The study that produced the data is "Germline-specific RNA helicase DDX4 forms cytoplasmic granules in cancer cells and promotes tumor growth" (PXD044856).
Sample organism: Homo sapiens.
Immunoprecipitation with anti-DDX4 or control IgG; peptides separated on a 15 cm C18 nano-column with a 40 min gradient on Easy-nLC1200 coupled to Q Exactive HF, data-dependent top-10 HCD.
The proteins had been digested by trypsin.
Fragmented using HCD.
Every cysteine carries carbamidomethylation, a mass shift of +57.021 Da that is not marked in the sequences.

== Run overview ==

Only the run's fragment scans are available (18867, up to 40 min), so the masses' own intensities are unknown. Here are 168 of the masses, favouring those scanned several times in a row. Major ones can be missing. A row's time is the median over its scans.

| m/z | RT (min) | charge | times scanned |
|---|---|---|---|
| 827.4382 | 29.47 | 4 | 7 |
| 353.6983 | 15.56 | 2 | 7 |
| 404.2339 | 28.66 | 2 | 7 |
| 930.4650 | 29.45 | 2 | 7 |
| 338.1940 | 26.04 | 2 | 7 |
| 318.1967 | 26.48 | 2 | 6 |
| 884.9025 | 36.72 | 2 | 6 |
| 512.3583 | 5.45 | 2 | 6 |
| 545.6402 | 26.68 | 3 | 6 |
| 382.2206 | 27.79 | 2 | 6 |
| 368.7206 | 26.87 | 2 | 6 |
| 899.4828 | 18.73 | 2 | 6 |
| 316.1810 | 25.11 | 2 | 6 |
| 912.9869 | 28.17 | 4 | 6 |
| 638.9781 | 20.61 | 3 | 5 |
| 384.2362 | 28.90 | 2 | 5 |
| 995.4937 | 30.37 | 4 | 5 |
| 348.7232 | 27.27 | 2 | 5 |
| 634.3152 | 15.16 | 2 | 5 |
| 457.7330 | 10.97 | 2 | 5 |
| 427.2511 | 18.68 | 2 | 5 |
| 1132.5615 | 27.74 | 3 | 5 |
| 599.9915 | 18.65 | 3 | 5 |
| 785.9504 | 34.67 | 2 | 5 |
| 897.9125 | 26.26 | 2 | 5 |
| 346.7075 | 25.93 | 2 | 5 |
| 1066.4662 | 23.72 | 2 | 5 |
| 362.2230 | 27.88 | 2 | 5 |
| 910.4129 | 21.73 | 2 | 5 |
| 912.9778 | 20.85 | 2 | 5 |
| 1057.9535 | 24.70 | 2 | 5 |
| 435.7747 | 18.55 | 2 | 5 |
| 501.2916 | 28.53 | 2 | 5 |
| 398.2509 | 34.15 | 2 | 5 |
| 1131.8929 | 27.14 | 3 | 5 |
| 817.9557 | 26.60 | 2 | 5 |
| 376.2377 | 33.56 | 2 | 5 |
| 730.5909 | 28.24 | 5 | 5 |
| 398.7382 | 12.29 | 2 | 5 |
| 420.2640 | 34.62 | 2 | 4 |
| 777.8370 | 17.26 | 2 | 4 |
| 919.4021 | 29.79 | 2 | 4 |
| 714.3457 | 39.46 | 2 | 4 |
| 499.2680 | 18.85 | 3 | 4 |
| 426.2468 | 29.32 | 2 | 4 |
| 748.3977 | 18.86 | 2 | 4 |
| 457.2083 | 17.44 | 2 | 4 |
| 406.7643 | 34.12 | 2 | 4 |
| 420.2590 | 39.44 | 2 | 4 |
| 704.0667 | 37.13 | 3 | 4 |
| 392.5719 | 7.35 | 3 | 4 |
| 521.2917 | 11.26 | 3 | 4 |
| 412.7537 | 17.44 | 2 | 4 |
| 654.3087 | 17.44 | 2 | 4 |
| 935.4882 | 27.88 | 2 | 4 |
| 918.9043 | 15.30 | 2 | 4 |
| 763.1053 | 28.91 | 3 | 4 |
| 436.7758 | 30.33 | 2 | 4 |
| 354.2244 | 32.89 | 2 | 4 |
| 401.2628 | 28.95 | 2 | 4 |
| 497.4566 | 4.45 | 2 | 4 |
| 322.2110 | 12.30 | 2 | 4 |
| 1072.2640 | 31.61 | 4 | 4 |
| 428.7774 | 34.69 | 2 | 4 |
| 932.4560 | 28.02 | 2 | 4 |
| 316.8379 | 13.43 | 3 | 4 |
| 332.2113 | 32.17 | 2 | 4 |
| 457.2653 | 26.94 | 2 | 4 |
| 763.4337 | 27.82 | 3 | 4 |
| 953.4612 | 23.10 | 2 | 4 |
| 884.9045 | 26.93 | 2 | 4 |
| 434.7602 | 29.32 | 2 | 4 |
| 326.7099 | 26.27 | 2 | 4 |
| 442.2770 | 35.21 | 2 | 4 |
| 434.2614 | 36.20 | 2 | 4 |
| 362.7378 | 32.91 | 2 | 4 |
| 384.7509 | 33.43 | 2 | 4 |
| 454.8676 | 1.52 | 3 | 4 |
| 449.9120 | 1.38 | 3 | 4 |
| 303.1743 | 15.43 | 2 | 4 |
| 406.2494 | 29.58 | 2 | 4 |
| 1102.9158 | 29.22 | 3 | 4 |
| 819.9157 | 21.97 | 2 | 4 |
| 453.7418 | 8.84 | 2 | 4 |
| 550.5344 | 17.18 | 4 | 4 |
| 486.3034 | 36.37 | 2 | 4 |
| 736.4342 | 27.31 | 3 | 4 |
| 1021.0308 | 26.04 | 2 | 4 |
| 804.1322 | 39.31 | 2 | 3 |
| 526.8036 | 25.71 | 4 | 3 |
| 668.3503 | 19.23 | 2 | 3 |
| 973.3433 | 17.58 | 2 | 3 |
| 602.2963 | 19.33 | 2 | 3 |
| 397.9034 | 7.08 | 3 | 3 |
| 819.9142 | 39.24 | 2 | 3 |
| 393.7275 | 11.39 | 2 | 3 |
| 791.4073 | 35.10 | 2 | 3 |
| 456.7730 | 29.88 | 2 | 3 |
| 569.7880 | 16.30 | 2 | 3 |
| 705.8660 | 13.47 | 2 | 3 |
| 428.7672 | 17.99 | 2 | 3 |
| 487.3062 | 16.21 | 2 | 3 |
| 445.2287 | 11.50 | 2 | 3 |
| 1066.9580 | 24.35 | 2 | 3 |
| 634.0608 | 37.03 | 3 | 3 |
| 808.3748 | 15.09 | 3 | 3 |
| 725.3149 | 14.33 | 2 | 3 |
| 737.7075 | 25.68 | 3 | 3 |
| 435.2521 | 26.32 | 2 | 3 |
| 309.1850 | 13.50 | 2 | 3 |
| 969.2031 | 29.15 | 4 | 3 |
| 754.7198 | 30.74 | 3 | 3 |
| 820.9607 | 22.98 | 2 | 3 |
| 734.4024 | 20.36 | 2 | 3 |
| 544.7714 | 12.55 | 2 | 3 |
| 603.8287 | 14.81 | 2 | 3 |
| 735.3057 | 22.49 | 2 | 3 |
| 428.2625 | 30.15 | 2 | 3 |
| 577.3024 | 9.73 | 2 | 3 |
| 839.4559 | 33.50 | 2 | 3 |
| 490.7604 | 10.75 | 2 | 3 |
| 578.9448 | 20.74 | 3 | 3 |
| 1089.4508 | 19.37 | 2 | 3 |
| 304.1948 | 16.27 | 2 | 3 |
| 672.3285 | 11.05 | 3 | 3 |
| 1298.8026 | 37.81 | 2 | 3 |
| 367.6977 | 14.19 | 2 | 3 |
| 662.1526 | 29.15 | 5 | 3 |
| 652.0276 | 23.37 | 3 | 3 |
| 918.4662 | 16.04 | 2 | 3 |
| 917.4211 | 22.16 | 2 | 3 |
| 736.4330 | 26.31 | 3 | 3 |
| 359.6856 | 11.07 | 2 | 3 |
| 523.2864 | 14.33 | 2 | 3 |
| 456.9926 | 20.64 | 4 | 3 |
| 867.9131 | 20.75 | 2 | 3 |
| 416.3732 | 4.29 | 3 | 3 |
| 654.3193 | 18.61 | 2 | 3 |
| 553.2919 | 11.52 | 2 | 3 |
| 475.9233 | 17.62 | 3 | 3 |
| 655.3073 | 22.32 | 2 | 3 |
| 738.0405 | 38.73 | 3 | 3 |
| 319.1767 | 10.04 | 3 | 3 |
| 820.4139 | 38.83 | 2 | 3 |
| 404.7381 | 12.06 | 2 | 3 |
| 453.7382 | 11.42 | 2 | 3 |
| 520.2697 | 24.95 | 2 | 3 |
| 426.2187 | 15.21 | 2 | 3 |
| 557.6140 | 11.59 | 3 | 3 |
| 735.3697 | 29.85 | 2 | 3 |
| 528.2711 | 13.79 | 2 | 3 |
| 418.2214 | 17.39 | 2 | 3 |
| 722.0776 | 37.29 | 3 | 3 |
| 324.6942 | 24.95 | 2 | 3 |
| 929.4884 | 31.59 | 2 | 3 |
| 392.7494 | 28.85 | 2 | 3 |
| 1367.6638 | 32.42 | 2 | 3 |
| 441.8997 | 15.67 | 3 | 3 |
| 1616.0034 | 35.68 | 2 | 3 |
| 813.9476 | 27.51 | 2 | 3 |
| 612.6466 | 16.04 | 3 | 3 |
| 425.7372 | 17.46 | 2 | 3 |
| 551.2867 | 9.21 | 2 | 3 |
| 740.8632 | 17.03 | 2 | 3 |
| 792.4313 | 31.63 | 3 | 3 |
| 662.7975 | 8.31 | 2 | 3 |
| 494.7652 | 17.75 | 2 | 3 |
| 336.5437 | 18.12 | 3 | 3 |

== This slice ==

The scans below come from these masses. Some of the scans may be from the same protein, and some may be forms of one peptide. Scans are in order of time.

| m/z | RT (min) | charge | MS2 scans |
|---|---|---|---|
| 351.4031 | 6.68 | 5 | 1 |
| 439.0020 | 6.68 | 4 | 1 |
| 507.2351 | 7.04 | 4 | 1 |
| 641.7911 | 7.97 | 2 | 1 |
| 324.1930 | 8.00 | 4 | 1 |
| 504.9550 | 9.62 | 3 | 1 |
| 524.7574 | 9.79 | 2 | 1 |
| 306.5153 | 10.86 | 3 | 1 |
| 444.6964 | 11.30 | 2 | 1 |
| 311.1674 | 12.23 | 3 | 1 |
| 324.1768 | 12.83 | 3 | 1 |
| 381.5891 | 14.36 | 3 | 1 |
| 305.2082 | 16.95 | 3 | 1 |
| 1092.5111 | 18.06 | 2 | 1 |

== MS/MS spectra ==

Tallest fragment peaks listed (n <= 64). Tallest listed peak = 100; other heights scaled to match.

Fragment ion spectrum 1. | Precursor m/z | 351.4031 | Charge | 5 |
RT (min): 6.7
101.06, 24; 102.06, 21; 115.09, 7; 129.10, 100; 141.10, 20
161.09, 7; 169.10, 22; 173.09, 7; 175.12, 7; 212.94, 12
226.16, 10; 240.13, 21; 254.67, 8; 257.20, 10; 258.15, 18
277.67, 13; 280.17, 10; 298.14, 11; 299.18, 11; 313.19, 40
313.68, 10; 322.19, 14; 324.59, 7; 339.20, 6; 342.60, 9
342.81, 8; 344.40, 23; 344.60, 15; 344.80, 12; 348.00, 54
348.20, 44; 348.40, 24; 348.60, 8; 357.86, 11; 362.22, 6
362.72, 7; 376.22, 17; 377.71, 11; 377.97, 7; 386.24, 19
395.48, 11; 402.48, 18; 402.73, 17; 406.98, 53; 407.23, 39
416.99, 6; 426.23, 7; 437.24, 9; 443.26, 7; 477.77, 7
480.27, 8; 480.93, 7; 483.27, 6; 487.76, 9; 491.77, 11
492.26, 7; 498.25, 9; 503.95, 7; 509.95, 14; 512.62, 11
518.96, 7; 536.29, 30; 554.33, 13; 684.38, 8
Ion assignments: 161.09: y2, 258.15: y3, 386.24: y4, 322.19: y6 2+, 437.24: y8 2+, 487.76: y9 2+, 536.29: y10 2+, 357.86: y10 3+, 443.26: y12 3+, 509.95: y14 3+, 226.16: b2, 426.23: b4, 554.33: b5, 277.67: b5 2+, 684.38: b12 2+, 240.13: y3-H2O, 313.19: y6-H2O 2+, 313.68: y6-NH3 2+, 377.71: y7-H2O 2+, 280.17: b3-NH3, 348.00: parent-NH3 5+, 298.14: internal-PAE, 102.06: immonium E, 348.20: parent-NH3 5+ M+1, 348.40: parent-NH3 5+ M+2, 348.60: parent-NH3 5+ M+3
Leading candidate: KPAEKKPTTEEKKPAA [0.99]
Source protein: Large ribosomal subunit protein uL4 (RPL4, P36578)

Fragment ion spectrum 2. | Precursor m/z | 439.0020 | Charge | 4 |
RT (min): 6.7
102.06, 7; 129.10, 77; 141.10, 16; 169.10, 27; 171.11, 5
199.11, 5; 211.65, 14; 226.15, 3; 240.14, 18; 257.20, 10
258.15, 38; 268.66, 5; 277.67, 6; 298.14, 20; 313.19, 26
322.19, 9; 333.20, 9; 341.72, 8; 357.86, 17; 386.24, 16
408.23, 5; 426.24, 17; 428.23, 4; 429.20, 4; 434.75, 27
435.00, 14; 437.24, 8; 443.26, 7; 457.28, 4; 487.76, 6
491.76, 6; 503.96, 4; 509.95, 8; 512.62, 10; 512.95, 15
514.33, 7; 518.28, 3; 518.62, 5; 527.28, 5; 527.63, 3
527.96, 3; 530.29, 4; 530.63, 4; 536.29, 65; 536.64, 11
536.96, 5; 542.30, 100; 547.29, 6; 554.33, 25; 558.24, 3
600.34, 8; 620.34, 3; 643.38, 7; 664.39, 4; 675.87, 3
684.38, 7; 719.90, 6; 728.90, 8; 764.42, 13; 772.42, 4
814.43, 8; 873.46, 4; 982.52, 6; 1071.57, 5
The same neutral mass as scan 1, in a different charge state and at about the same time. Shared peaks include that scan's y4, y6 2+, y8 2+, y9 2+, y10 2+, y10 3+, y12 3+ and y14 3+.
Ion assignments: 258.15: y3, 386.24: y4, 514.33: y5, 643.38: y6, 322.19: y6 2+, 772.42: y7, 873.46: y8, 437.24: y8 2+, 487.76: y9 2+, 1071.57: y10, 536.29: y10 2+, 357.86: y10 3+, 600.34: y11 2+, 664.39: y12 2+, 443.26: y12 3+, 728.90: y13 2+, 764.42: y14 2+, 509.95: y14 3+, 542.30: y15 3+, 226.15: b2, 426.24: b4, 554.33: b5, 277.67: b5 2+, 341.72: b6 2+, 620.34: b11 2+, 684.38: b12 2+, 240.14: y3-H2O, 313.19: y6-H2O 2+, 428.23: y8-H2O 2+, 527.28: y10-H2O 2+, 719.90: y13-H2O 2+, 408.23: b4-H2O, 268.66: b5-H2O 2+, 333.20: b6-NH3 2+, 547.29: b10-NH3 2+, 675.87: b12-NH3 2+, 434.75: parent-NH3 4+, 141.10: internal-PA-CO, 169.10: internal-PA, 171.11: internal-PT-CO, 199.11: internal-PT, 257.20: internal-KK, 298.14: internal-PAE, 429.20: internal-PTTE, 457.28: internal-AEKK, 558.24: internal-PTTEE, 102.06: immonium E, 435.00: parent-NH3 4+ M+1
Leading candidate: KPAEKKPTTEEKKPAA [0.99]
Source protein: Large ribosomal subunit protein uL4 (RPL4, P36578)

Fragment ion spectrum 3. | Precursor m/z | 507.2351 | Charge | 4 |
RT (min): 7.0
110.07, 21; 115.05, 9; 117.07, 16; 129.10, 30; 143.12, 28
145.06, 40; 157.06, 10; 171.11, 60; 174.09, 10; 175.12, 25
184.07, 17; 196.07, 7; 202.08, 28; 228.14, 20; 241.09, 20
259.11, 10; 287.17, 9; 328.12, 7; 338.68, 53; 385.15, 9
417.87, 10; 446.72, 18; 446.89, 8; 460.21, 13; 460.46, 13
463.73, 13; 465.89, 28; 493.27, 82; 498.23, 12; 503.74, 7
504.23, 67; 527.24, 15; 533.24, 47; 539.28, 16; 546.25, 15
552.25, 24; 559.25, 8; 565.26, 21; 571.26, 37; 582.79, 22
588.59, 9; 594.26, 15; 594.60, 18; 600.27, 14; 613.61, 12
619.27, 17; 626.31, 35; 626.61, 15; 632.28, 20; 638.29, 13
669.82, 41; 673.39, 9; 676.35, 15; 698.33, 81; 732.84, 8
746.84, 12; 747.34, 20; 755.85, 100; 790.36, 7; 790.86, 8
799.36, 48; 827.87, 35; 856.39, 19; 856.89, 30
Ion assignments: 175.12: y1, 676.35: y7, 338.68: y7 2+, 446.72: y9 2+, 539.28: y11 2+, 582.79: y12 2+, 626.31: y13 2+, 417.87: y13 3+, 669.82: y14 2+, 446.89: y14 3+, 698.33: y15 2+, 465.89: y15 3+, 755.85: y16 2+, 504.23: y16 3+, 799.36: y17 2+, 533.24: y17 3+, 827.87: y18 2+, 552.25: y18 3+, 856.39: y19 2+, 571.26: y19 3+, 600.27: y20 3+, 619.27: y21 3+, 638.29: y22 3+, 171.11: b2, 228.14: b3, 746.84: y16-H2O 2+, 747.34: y16-NH3 2+, 790.36: y17-H2O 2+, 790.86: y17-NH3 2+, 498.23: b7-H2O, 559.25: b14-NH3 2+, 143.12: a2, 115.05: internal-GG, 117.07: internal-GS-CO, 145.06: internal-GS, 184.07: internal-GGS-H2O, 202.08: internal-GGS, 259.11: internal-GGSG, 287.17: internal-GKT, 856.89: y19 2+ M+1
Leading candidate: LGGSGGSN[Deamidated]GSSSGKTDSGGGSRR [0.99]
Source protein: RNA-binding protein 15 (RBM15, Q96T37)

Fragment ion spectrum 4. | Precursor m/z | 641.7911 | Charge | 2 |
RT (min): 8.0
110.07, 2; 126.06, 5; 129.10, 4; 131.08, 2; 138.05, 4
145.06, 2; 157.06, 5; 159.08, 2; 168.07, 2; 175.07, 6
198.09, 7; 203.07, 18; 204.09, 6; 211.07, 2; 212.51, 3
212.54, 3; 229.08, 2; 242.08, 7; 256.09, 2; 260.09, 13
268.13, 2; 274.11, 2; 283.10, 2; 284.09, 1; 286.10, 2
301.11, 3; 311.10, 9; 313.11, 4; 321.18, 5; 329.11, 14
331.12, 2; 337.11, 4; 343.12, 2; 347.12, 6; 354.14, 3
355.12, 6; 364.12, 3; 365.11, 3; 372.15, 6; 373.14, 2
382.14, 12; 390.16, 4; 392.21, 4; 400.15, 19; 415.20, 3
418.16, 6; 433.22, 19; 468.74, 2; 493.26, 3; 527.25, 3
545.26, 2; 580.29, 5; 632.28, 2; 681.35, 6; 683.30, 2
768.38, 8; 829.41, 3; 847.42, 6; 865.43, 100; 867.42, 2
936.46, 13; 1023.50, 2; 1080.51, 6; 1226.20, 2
Ion assignments: 321.18: y3, 392.21: y4, 493.26: y5, 580.29: y6, 681.35: y7, 768.38: y8, 865.43: y9, 433.22: y9 2+, 936.46: y10, 468.74: y10 2+, 1023.50: y11, 1080.51: y12, 203.07: b2, 260.09: b3, 347.12: b4, 418.16: b5, 129.10: y1-H2O, 847.42: y9-H2O, 242.08: b3-H2O, 329.11: b4-H2O, 400.15: b5-H2O, 175.07: a2, 390.16: a5, 131.08: internal-SA-CO, 145.06: internal-GS, 159.08: internal-SA, 331.12: internal-DGSA, 545.26: internal-PSTSTA
Leading candidate: SDGSAPSTSTASSK [0.99]
Source protein: RNA-binding protein 15 (RBM15, Q96T37)

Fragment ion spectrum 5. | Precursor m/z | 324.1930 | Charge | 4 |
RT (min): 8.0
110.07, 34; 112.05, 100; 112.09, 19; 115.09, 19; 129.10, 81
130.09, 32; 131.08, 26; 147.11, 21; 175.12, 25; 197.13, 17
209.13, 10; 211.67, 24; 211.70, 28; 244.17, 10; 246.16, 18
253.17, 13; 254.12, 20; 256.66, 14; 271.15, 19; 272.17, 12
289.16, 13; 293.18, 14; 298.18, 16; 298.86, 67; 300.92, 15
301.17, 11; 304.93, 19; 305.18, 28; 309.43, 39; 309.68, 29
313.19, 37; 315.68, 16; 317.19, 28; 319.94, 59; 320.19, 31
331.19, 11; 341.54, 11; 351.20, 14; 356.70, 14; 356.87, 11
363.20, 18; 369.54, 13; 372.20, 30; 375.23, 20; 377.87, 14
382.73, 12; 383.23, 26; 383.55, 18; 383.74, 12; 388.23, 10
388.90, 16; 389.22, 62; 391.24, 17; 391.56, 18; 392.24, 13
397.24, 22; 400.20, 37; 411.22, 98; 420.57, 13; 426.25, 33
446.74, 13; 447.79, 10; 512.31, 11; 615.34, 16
Ion assignments: 147.11: y1, 244.17: y2, 313.19: y5 2+, 209.13: y5 3+, 391.24: y6 2+, 298.86: y7 3+, 512.31: y8 2+, 256.66: y8 4+, 271.15: b2, 400.20: b3, 129.10: y1-H2O, 130.09: y1-NH3, 382.73: y6-NH3 2+, 254.12: b2-NH3, 372.20: a3, 319.94: parent-NH3 4+, 112.09: immonium R-NH3, 320.19: parent-NH3 4+ M+1
Leading candidate: NRELRPQRPK [0.99]
Source protein: WD repeat-containing protein 46 (WDR46, O15213)

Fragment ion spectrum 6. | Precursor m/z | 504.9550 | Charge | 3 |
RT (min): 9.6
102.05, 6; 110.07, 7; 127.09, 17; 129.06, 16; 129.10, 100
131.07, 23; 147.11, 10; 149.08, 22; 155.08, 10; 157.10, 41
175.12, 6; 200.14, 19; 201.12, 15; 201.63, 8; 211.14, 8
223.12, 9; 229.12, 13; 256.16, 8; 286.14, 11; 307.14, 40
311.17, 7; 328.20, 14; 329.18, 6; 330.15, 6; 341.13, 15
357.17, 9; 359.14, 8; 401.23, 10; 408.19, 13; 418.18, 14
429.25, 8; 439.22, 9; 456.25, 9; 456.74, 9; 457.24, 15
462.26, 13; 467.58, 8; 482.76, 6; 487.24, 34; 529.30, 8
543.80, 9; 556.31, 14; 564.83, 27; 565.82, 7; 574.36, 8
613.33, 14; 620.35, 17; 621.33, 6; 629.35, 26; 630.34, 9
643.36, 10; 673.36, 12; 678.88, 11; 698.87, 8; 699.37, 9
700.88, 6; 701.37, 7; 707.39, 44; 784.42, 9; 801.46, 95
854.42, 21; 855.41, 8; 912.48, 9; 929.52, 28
Ion assignments: none made
Leading candidate: no reliable match

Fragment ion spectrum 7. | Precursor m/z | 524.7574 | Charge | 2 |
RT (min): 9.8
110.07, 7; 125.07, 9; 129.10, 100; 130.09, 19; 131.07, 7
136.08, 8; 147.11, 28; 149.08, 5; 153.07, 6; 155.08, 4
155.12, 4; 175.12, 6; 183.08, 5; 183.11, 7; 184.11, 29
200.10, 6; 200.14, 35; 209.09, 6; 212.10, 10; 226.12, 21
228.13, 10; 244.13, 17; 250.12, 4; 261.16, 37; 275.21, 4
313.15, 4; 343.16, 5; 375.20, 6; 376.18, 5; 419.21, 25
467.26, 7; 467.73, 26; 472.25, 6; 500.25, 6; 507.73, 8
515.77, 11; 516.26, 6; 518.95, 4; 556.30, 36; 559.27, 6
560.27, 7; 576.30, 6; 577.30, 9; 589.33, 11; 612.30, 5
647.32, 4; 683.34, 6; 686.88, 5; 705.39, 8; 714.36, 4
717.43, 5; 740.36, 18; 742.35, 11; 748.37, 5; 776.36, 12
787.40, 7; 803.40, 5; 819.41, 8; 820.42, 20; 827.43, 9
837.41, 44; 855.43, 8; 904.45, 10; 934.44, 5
Ion assignments: 147.11: y1, 261.16: y2, 612.30: y5, 683.34: y6, 740.36: y7, 837.41: y8, 419.21: y8 2+, 467.73: y9 2+, 212.10: b2, 129.10: y1-H2O, 130.09: y1-NH3, 244.13: y2-NH3, 184.11: a2, 226.12: internal-PGA, 313.15: internal-PGAS, 136.08: immonium Y
Leading candidate: NPPGASTYNK [0.99]
Source protein: Heterogeneous nuclear ribonucleoprotein U-like protein 1 (HNRNPUL1, Q9BUJ2)

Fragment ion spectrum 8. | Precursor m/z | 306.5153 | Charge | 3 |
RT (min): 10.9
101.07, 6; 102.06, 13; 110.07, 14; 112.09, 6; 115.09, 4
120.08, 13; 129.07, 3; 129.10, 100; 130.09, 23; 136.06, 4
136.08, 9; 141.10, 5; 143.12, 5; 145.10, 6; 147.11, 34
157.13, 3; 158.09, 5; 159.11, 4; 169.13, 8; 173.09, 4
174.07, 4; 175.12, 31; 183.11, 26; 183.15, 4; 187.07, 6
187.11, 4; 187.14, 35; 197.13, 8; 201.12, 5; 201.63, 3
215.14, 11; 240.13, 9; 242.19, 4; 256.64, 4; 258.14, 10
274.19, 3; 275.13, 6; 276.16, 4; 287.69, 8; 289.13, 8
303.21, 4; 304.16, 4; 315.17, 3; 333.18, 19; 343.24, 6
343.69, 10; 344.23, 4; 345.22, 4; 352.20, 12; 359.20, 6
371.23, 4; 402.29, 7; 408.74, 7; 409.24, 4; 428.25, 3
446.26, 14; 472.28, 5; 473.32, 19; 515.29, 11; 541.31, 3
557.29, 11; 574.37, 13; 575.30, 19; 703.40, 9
Ion assignments: 147.11: y1, 276.16: y2, 333.18: y3, 446.26: y4, 703.40: y6, 352.20: y6 2+, 408.74: y7 2+, 215.14: b2, 343.24: b3, 472.28: b4, 129.10: y1-H2O, 130.09: y1-NH3, 258.14: y2-H2O, 315.17: y3-H2O, 428.25: y4-H2O, 557.29: y5-H2O, 343.69: y6-NH3 2+, 197.13: b2-H2O, 187.14: a2, 371.23: internal-LKE, 102.06: immonium E
Leading candidate: TLKELGEK [0.99]
Source protein: RNA-binding protein 27 (RBM27, Q9P2N5)

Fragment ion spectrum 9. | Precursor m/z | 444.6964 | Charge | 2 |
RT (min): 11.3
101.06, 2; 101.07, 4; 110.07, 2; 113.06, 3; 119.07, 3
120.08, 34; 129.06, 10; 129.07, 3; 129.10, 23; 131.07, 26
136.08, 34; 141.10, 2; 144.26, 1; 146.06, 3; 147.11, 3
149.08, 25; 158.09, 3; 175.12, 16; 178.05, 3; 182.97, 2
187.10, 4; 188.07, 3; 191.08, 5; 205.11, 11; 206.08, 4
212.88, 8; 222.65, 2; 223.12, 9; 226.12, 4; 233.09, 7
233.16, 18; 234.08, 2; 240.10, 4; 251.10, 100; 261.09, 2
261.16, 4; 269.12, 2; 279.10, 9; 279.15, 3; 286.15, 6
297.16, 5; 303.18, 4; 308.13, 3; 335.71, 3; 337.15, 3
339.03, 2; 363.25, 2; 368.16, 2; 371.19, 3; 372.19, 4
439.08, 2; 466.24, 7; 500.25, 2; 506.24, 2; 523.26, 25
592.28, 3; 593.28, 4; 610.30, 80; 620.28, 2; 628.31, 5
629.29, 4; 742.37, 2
Ion assignments: 175.12: y1, 303.18: y2, 466.24: y3, 523.26: y4, 610.30: y5, 279.10: b2, 158.09: y1-NH3, 286.15: y2-NH3, 506.24: y4-NH3, 592.28: y5-H2O, 261.09: b2-H2O, 251.10: a2, 308.13: internal-YSG, 101.07: immonium Q, 136.08: immonium Y
Leading candidate: DYSGYQR [0.99]
Source protein: Caprin-1 (CAPRIN1, Q14444)

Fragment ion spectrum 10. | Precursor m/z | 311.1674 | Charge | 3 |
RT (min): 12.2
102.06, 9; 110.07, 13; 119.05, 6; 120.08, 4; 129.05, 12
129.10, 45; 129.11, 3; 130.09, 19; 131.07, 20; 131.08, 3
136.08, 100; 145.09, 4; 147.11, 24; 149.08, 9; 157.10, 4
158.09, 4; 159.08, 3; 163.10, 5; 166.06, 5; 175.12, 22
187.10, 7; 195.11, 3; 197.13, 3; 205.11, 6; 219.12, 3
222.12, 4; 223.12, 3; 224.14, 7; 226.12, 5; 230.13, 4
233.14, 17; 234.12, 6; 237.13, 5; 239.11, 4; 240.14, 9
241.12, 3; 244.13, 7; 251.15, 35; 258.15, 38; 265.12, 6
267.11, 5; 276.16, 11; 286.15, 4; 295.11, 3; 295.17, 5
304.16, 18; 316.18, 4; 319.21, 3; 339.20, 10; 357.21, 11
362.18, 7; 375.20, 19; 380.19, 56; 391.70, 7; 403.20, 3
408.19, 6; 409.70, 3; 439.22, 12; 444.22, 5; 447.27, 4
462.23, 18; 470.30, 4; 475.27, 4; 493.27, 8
Ion assignments: 147.11: y1, 276.16: y2, 439.22: y3, 409.70: y6 2+, 251.15: b2, 380.19: b3, 493.27: b4, 129.10: y1-H2O, 130.09: y1-NH3, 258.15: y2-H2O, 362.18: b3-H2O, 475.27: b4-H2O, 239.11: internal-HE-CO, 267.11: internal-HE, 102.06: immonium E, 110.07: immonium H, 136.08: immonium Y
Leading candidate: LHELYEK [0.99]
Source protein: Patatin-like phospholipase domain-containing protein 6 (PNPLA6, Q8IY17)

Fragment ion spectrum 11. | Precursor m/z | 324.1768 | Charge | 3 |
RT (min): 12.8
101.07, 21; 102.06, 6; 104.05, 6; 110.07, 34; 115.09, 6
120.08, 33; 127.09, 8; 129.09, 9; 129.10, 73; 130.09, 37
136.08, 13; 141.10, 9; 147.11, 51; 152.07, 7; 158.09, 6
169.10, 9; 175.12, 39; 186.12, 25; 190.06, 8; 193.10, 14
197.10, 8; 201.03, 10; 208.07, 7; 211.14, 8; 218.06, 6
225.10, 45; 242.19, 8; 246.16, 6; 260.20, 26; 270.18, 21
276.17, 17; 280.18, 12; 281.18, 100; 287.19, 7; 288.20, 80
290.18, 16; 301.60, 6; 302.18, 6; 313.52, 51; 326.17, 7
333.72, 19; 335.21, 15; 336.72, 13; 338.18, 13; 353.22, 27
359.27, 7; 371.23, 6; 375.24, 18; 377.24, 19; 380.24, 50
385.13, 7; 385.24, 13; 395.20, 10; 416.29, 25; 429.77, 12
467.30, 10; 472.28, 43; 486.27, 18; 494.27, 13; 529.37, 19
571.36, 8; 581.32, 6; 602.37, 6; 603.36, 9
Ion assignments: 147.11: y1, 260.20: y2, 359.27: y3, 416.29: y4, 529.37: y5, 333.72: y6 2+, 377.24: y7 2+, 218.06: b2, 129.10: y1-H2O, 130.09: y1-NH3, 242.19: y2-H2O, 190.06: a2, 270.18: internal-IGV, 338.18: internal-SHI, 385.13: internal-CSH, 395.20: internal-SHIG, 110.07: immonium H
Leading candidate: GCSHIGVLK [0.99]
Source protein: Patatin-like phospholipase domain-containing protein 6 (PNPLA6, Q8IY17)

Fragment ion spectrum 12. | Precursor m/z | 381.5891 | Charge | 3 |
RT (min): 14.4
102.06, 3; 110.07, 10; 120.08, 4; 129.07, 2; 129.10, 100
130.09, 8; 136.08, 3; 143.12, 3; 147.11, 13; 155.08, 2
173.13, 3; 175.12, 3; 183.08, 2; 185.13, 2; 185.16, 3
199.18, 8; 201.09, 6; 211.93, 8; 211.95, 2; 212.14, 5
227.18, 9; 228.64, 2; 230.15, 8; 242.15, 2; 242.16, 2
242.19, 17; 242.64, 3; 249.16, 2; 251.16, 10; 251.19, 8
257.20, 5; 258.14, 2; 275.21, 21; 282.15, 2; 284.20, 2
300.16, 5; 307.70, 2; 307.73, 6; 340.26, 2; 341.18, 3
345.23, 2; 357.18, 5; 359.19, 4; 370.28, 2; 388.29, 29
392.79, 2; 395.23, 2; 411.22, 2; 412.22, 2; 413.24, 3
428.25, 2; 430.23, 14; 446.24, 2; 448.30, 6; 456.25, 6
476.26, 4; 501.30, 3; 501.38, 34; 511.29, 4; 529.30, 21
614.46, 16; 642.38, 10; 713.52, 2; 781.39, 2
Ion assignments: 147.11: y1, 275.21: y2, 388.29: y3, 501.38: y4, 614.46: y5, 307.73: y5 2+, 713.52: y6, 392.79: y7 2+, 230.15: b2, 359.19: b3, 430.23: b4, 529.30: b5, 642.38: b6, 129.10: y1-H2O, 130.09: y1-NH3, 257.20: y2-H2O, 370.28: y3-H2O, 448.30: y8-H2O 2+, 212.14: b2-H2O, 341.18: b3-H2O, 412.22: b4-H2O, 511.29: b5-H2O, 501.30: a5, 183.08: internal-EA-H2O, 199.18: internal-LL-CO, 201.09: internal-EA, 227.18: internal-LL, 242.19: internal-LK, 258.14: internal-KE, 282.15: internal-EAV-H2O, 284.20: internal-AVL, 300.16: internal-EAV, 340.26: internal-LLL, 413.24: internal-EAVL, 428.25: internal-KEAV, 102.06: immonium E
Leading candidate: TKEAVLLLKK [0.99]
Source protein: Large ribosomal subunit protein uL4 (RPL4, P36578)

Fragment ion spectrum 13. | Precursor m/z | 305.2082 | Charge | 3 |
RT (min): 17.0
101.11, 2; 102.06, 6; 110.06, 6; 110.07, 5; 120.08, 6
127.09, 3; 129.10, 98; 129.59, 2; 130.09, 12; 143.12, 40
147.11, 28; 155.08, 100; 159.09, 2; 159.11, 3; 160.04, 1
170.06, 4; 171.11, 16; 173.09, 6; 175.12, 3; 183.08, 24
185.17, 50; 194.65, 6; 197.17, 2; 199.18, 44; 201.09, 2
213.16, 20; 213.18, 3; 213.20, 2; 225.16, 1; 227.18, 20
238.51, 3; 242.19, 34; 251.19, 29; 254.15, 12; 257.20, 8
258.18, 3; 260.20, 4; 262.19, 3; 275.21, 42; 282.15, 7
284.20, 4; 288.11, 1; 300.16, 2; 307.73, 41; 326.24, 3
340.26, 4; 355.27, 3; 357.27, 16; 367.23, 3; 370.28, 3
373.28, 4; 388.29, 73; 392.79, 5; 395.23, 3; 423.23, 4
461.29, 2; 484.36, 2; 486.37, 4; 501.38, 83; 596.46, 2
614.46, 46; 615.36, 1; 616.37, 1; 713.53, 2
Relative to scan 12, this peptide measures about 229.14 Da lighter. Recurring here: scan 12's y1, y2, y3, y4, y5, y5 2+, y6 and y7 2+. Moved by the same mass: scan 12's b4 to 201.09 (b2 here), b5 to 300.16 (b3 here).
Ion assignments: 147.11: y1, 275.21: y2, 388.29: y3, 194.65: y3 2+, 501.38: y4, 251.19: y4 2+, 614.46: y5, 307.73: y5 2+, 713.53: y6, 357.27: y6 2+, 238.51: y6 3+, 392.79: y7 2+, 262.19: y7 3+, 201.09: b2, 300.16: b3, 129.10: y1-H2O, 130.09: y1-NH3, 257.20: y2-H2O, 258.18: y2-NH3, 129.59: y2-NH3 2+, 370.28: y3-H2O, 183.08: b2-H2O, 282.15: b3-H2O, 395.23: b4-H2O, 102.06: a1, 173.09: a2, 143.12: internal-AV-CO, 171.11: internal-AV, 185.17: internal-VL-CO, 199.18: internal-LL-CO, 213.16: internal-VL, 227.18: internal-LL, 242.19: internal-LK, 284.20: internal-AVL, 326.24: internal-VLL, 340.26: internal-LLL, 355.27: internal-LLK, 101.11: immonium K
Leading candidate: EAVLLLKK [0.99]
Source protein: Large ribosomal subunit protein uL4 (RPL4, P36578)

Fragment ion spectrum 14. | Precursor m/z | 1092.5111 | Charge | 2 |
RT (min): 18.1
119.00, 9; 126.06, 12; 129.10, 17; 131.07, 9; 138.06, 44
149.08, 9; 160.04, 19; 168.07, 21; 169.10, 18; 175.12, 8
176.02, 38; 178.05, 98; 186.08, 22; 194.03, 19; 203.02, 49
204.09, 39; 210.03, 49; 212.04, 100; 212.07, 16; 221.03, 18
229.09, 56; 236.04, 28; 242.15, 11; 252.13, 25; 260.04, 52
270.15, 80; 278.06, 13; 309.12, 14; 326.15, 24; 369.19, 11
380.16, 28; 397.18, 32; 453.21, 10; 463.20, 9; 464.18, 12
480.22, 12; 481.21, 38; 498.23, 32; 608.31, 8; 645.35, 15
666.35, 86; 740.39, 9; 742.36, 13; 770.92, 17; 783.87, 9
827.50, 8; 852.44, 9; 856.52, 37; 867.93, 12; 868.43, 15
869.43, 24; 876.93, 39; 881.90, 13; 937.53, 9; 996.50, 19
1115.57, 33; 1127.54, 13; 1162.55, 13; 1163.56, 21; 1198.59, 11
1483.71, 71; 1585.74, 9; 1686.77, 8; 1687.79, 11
Ion assignments: none made
Leading candidate: no reliable match

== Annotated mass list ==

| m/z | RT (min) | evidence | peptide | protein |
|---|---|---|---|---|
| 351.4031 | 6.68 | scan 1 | KPAEKKPTTEEKKPAA | RPL4 |
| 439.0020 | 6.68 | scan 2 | KPAEKKPTTEEKKPAA | RPL4 |
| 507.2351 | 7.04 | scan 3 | LGGSGGSN[Deamidated]GSSSGKTDSGGGSRR | RBM15 |
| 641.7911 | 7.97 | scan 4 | SDGSAPSTSTASSK | RBM15 |
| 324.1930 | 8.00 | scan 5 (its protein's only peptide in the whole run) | NRELRPQRPK | WDR46 (rests on one peptide) |
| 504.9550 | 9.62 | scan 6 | unknown | - |
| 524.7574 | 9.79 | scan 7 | NPPGASTYNK | HNRNPUL1 |
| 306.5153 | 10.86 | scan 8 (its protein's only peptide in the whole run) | TLKELGEK | RBM27 (rests on one peptide) |
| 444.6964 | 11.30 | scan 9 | DYSGYQR | CAPRIN1 |
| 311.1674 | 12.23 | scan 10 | LHELYEK | PNPLA6 |
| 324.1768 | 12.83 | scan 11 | GCSHIGVLK | PNPLA6 |
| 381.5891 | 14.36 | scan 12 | TKEAVLLLKK | RPL4 |
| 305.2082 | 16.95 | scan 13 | EAVLLLKK | RPL4 |
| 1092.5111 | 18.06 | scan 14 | unknown | - |

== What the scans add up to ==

- Scans 1, 2, 12 and 13: 3 peptides of Large ribosomal subunit protein uL4 (RPL4, P36578). These scans cover residues 164-173 and 412-427 of its 427 residues.
- Scans 3 and 4: 2 peptides of RNA-binding protein 15 (RBM15, Q96T37). These scans cover residues 74-96 and 749-762 of its 977 residues.
- Scans 10 and 11: 2 peptides of Patatin-like phospholipase domain-containing protein 6 (PNPLA6, Q8IY17). These scans cover residues 949-955 and 990-998 of its 1375 residues.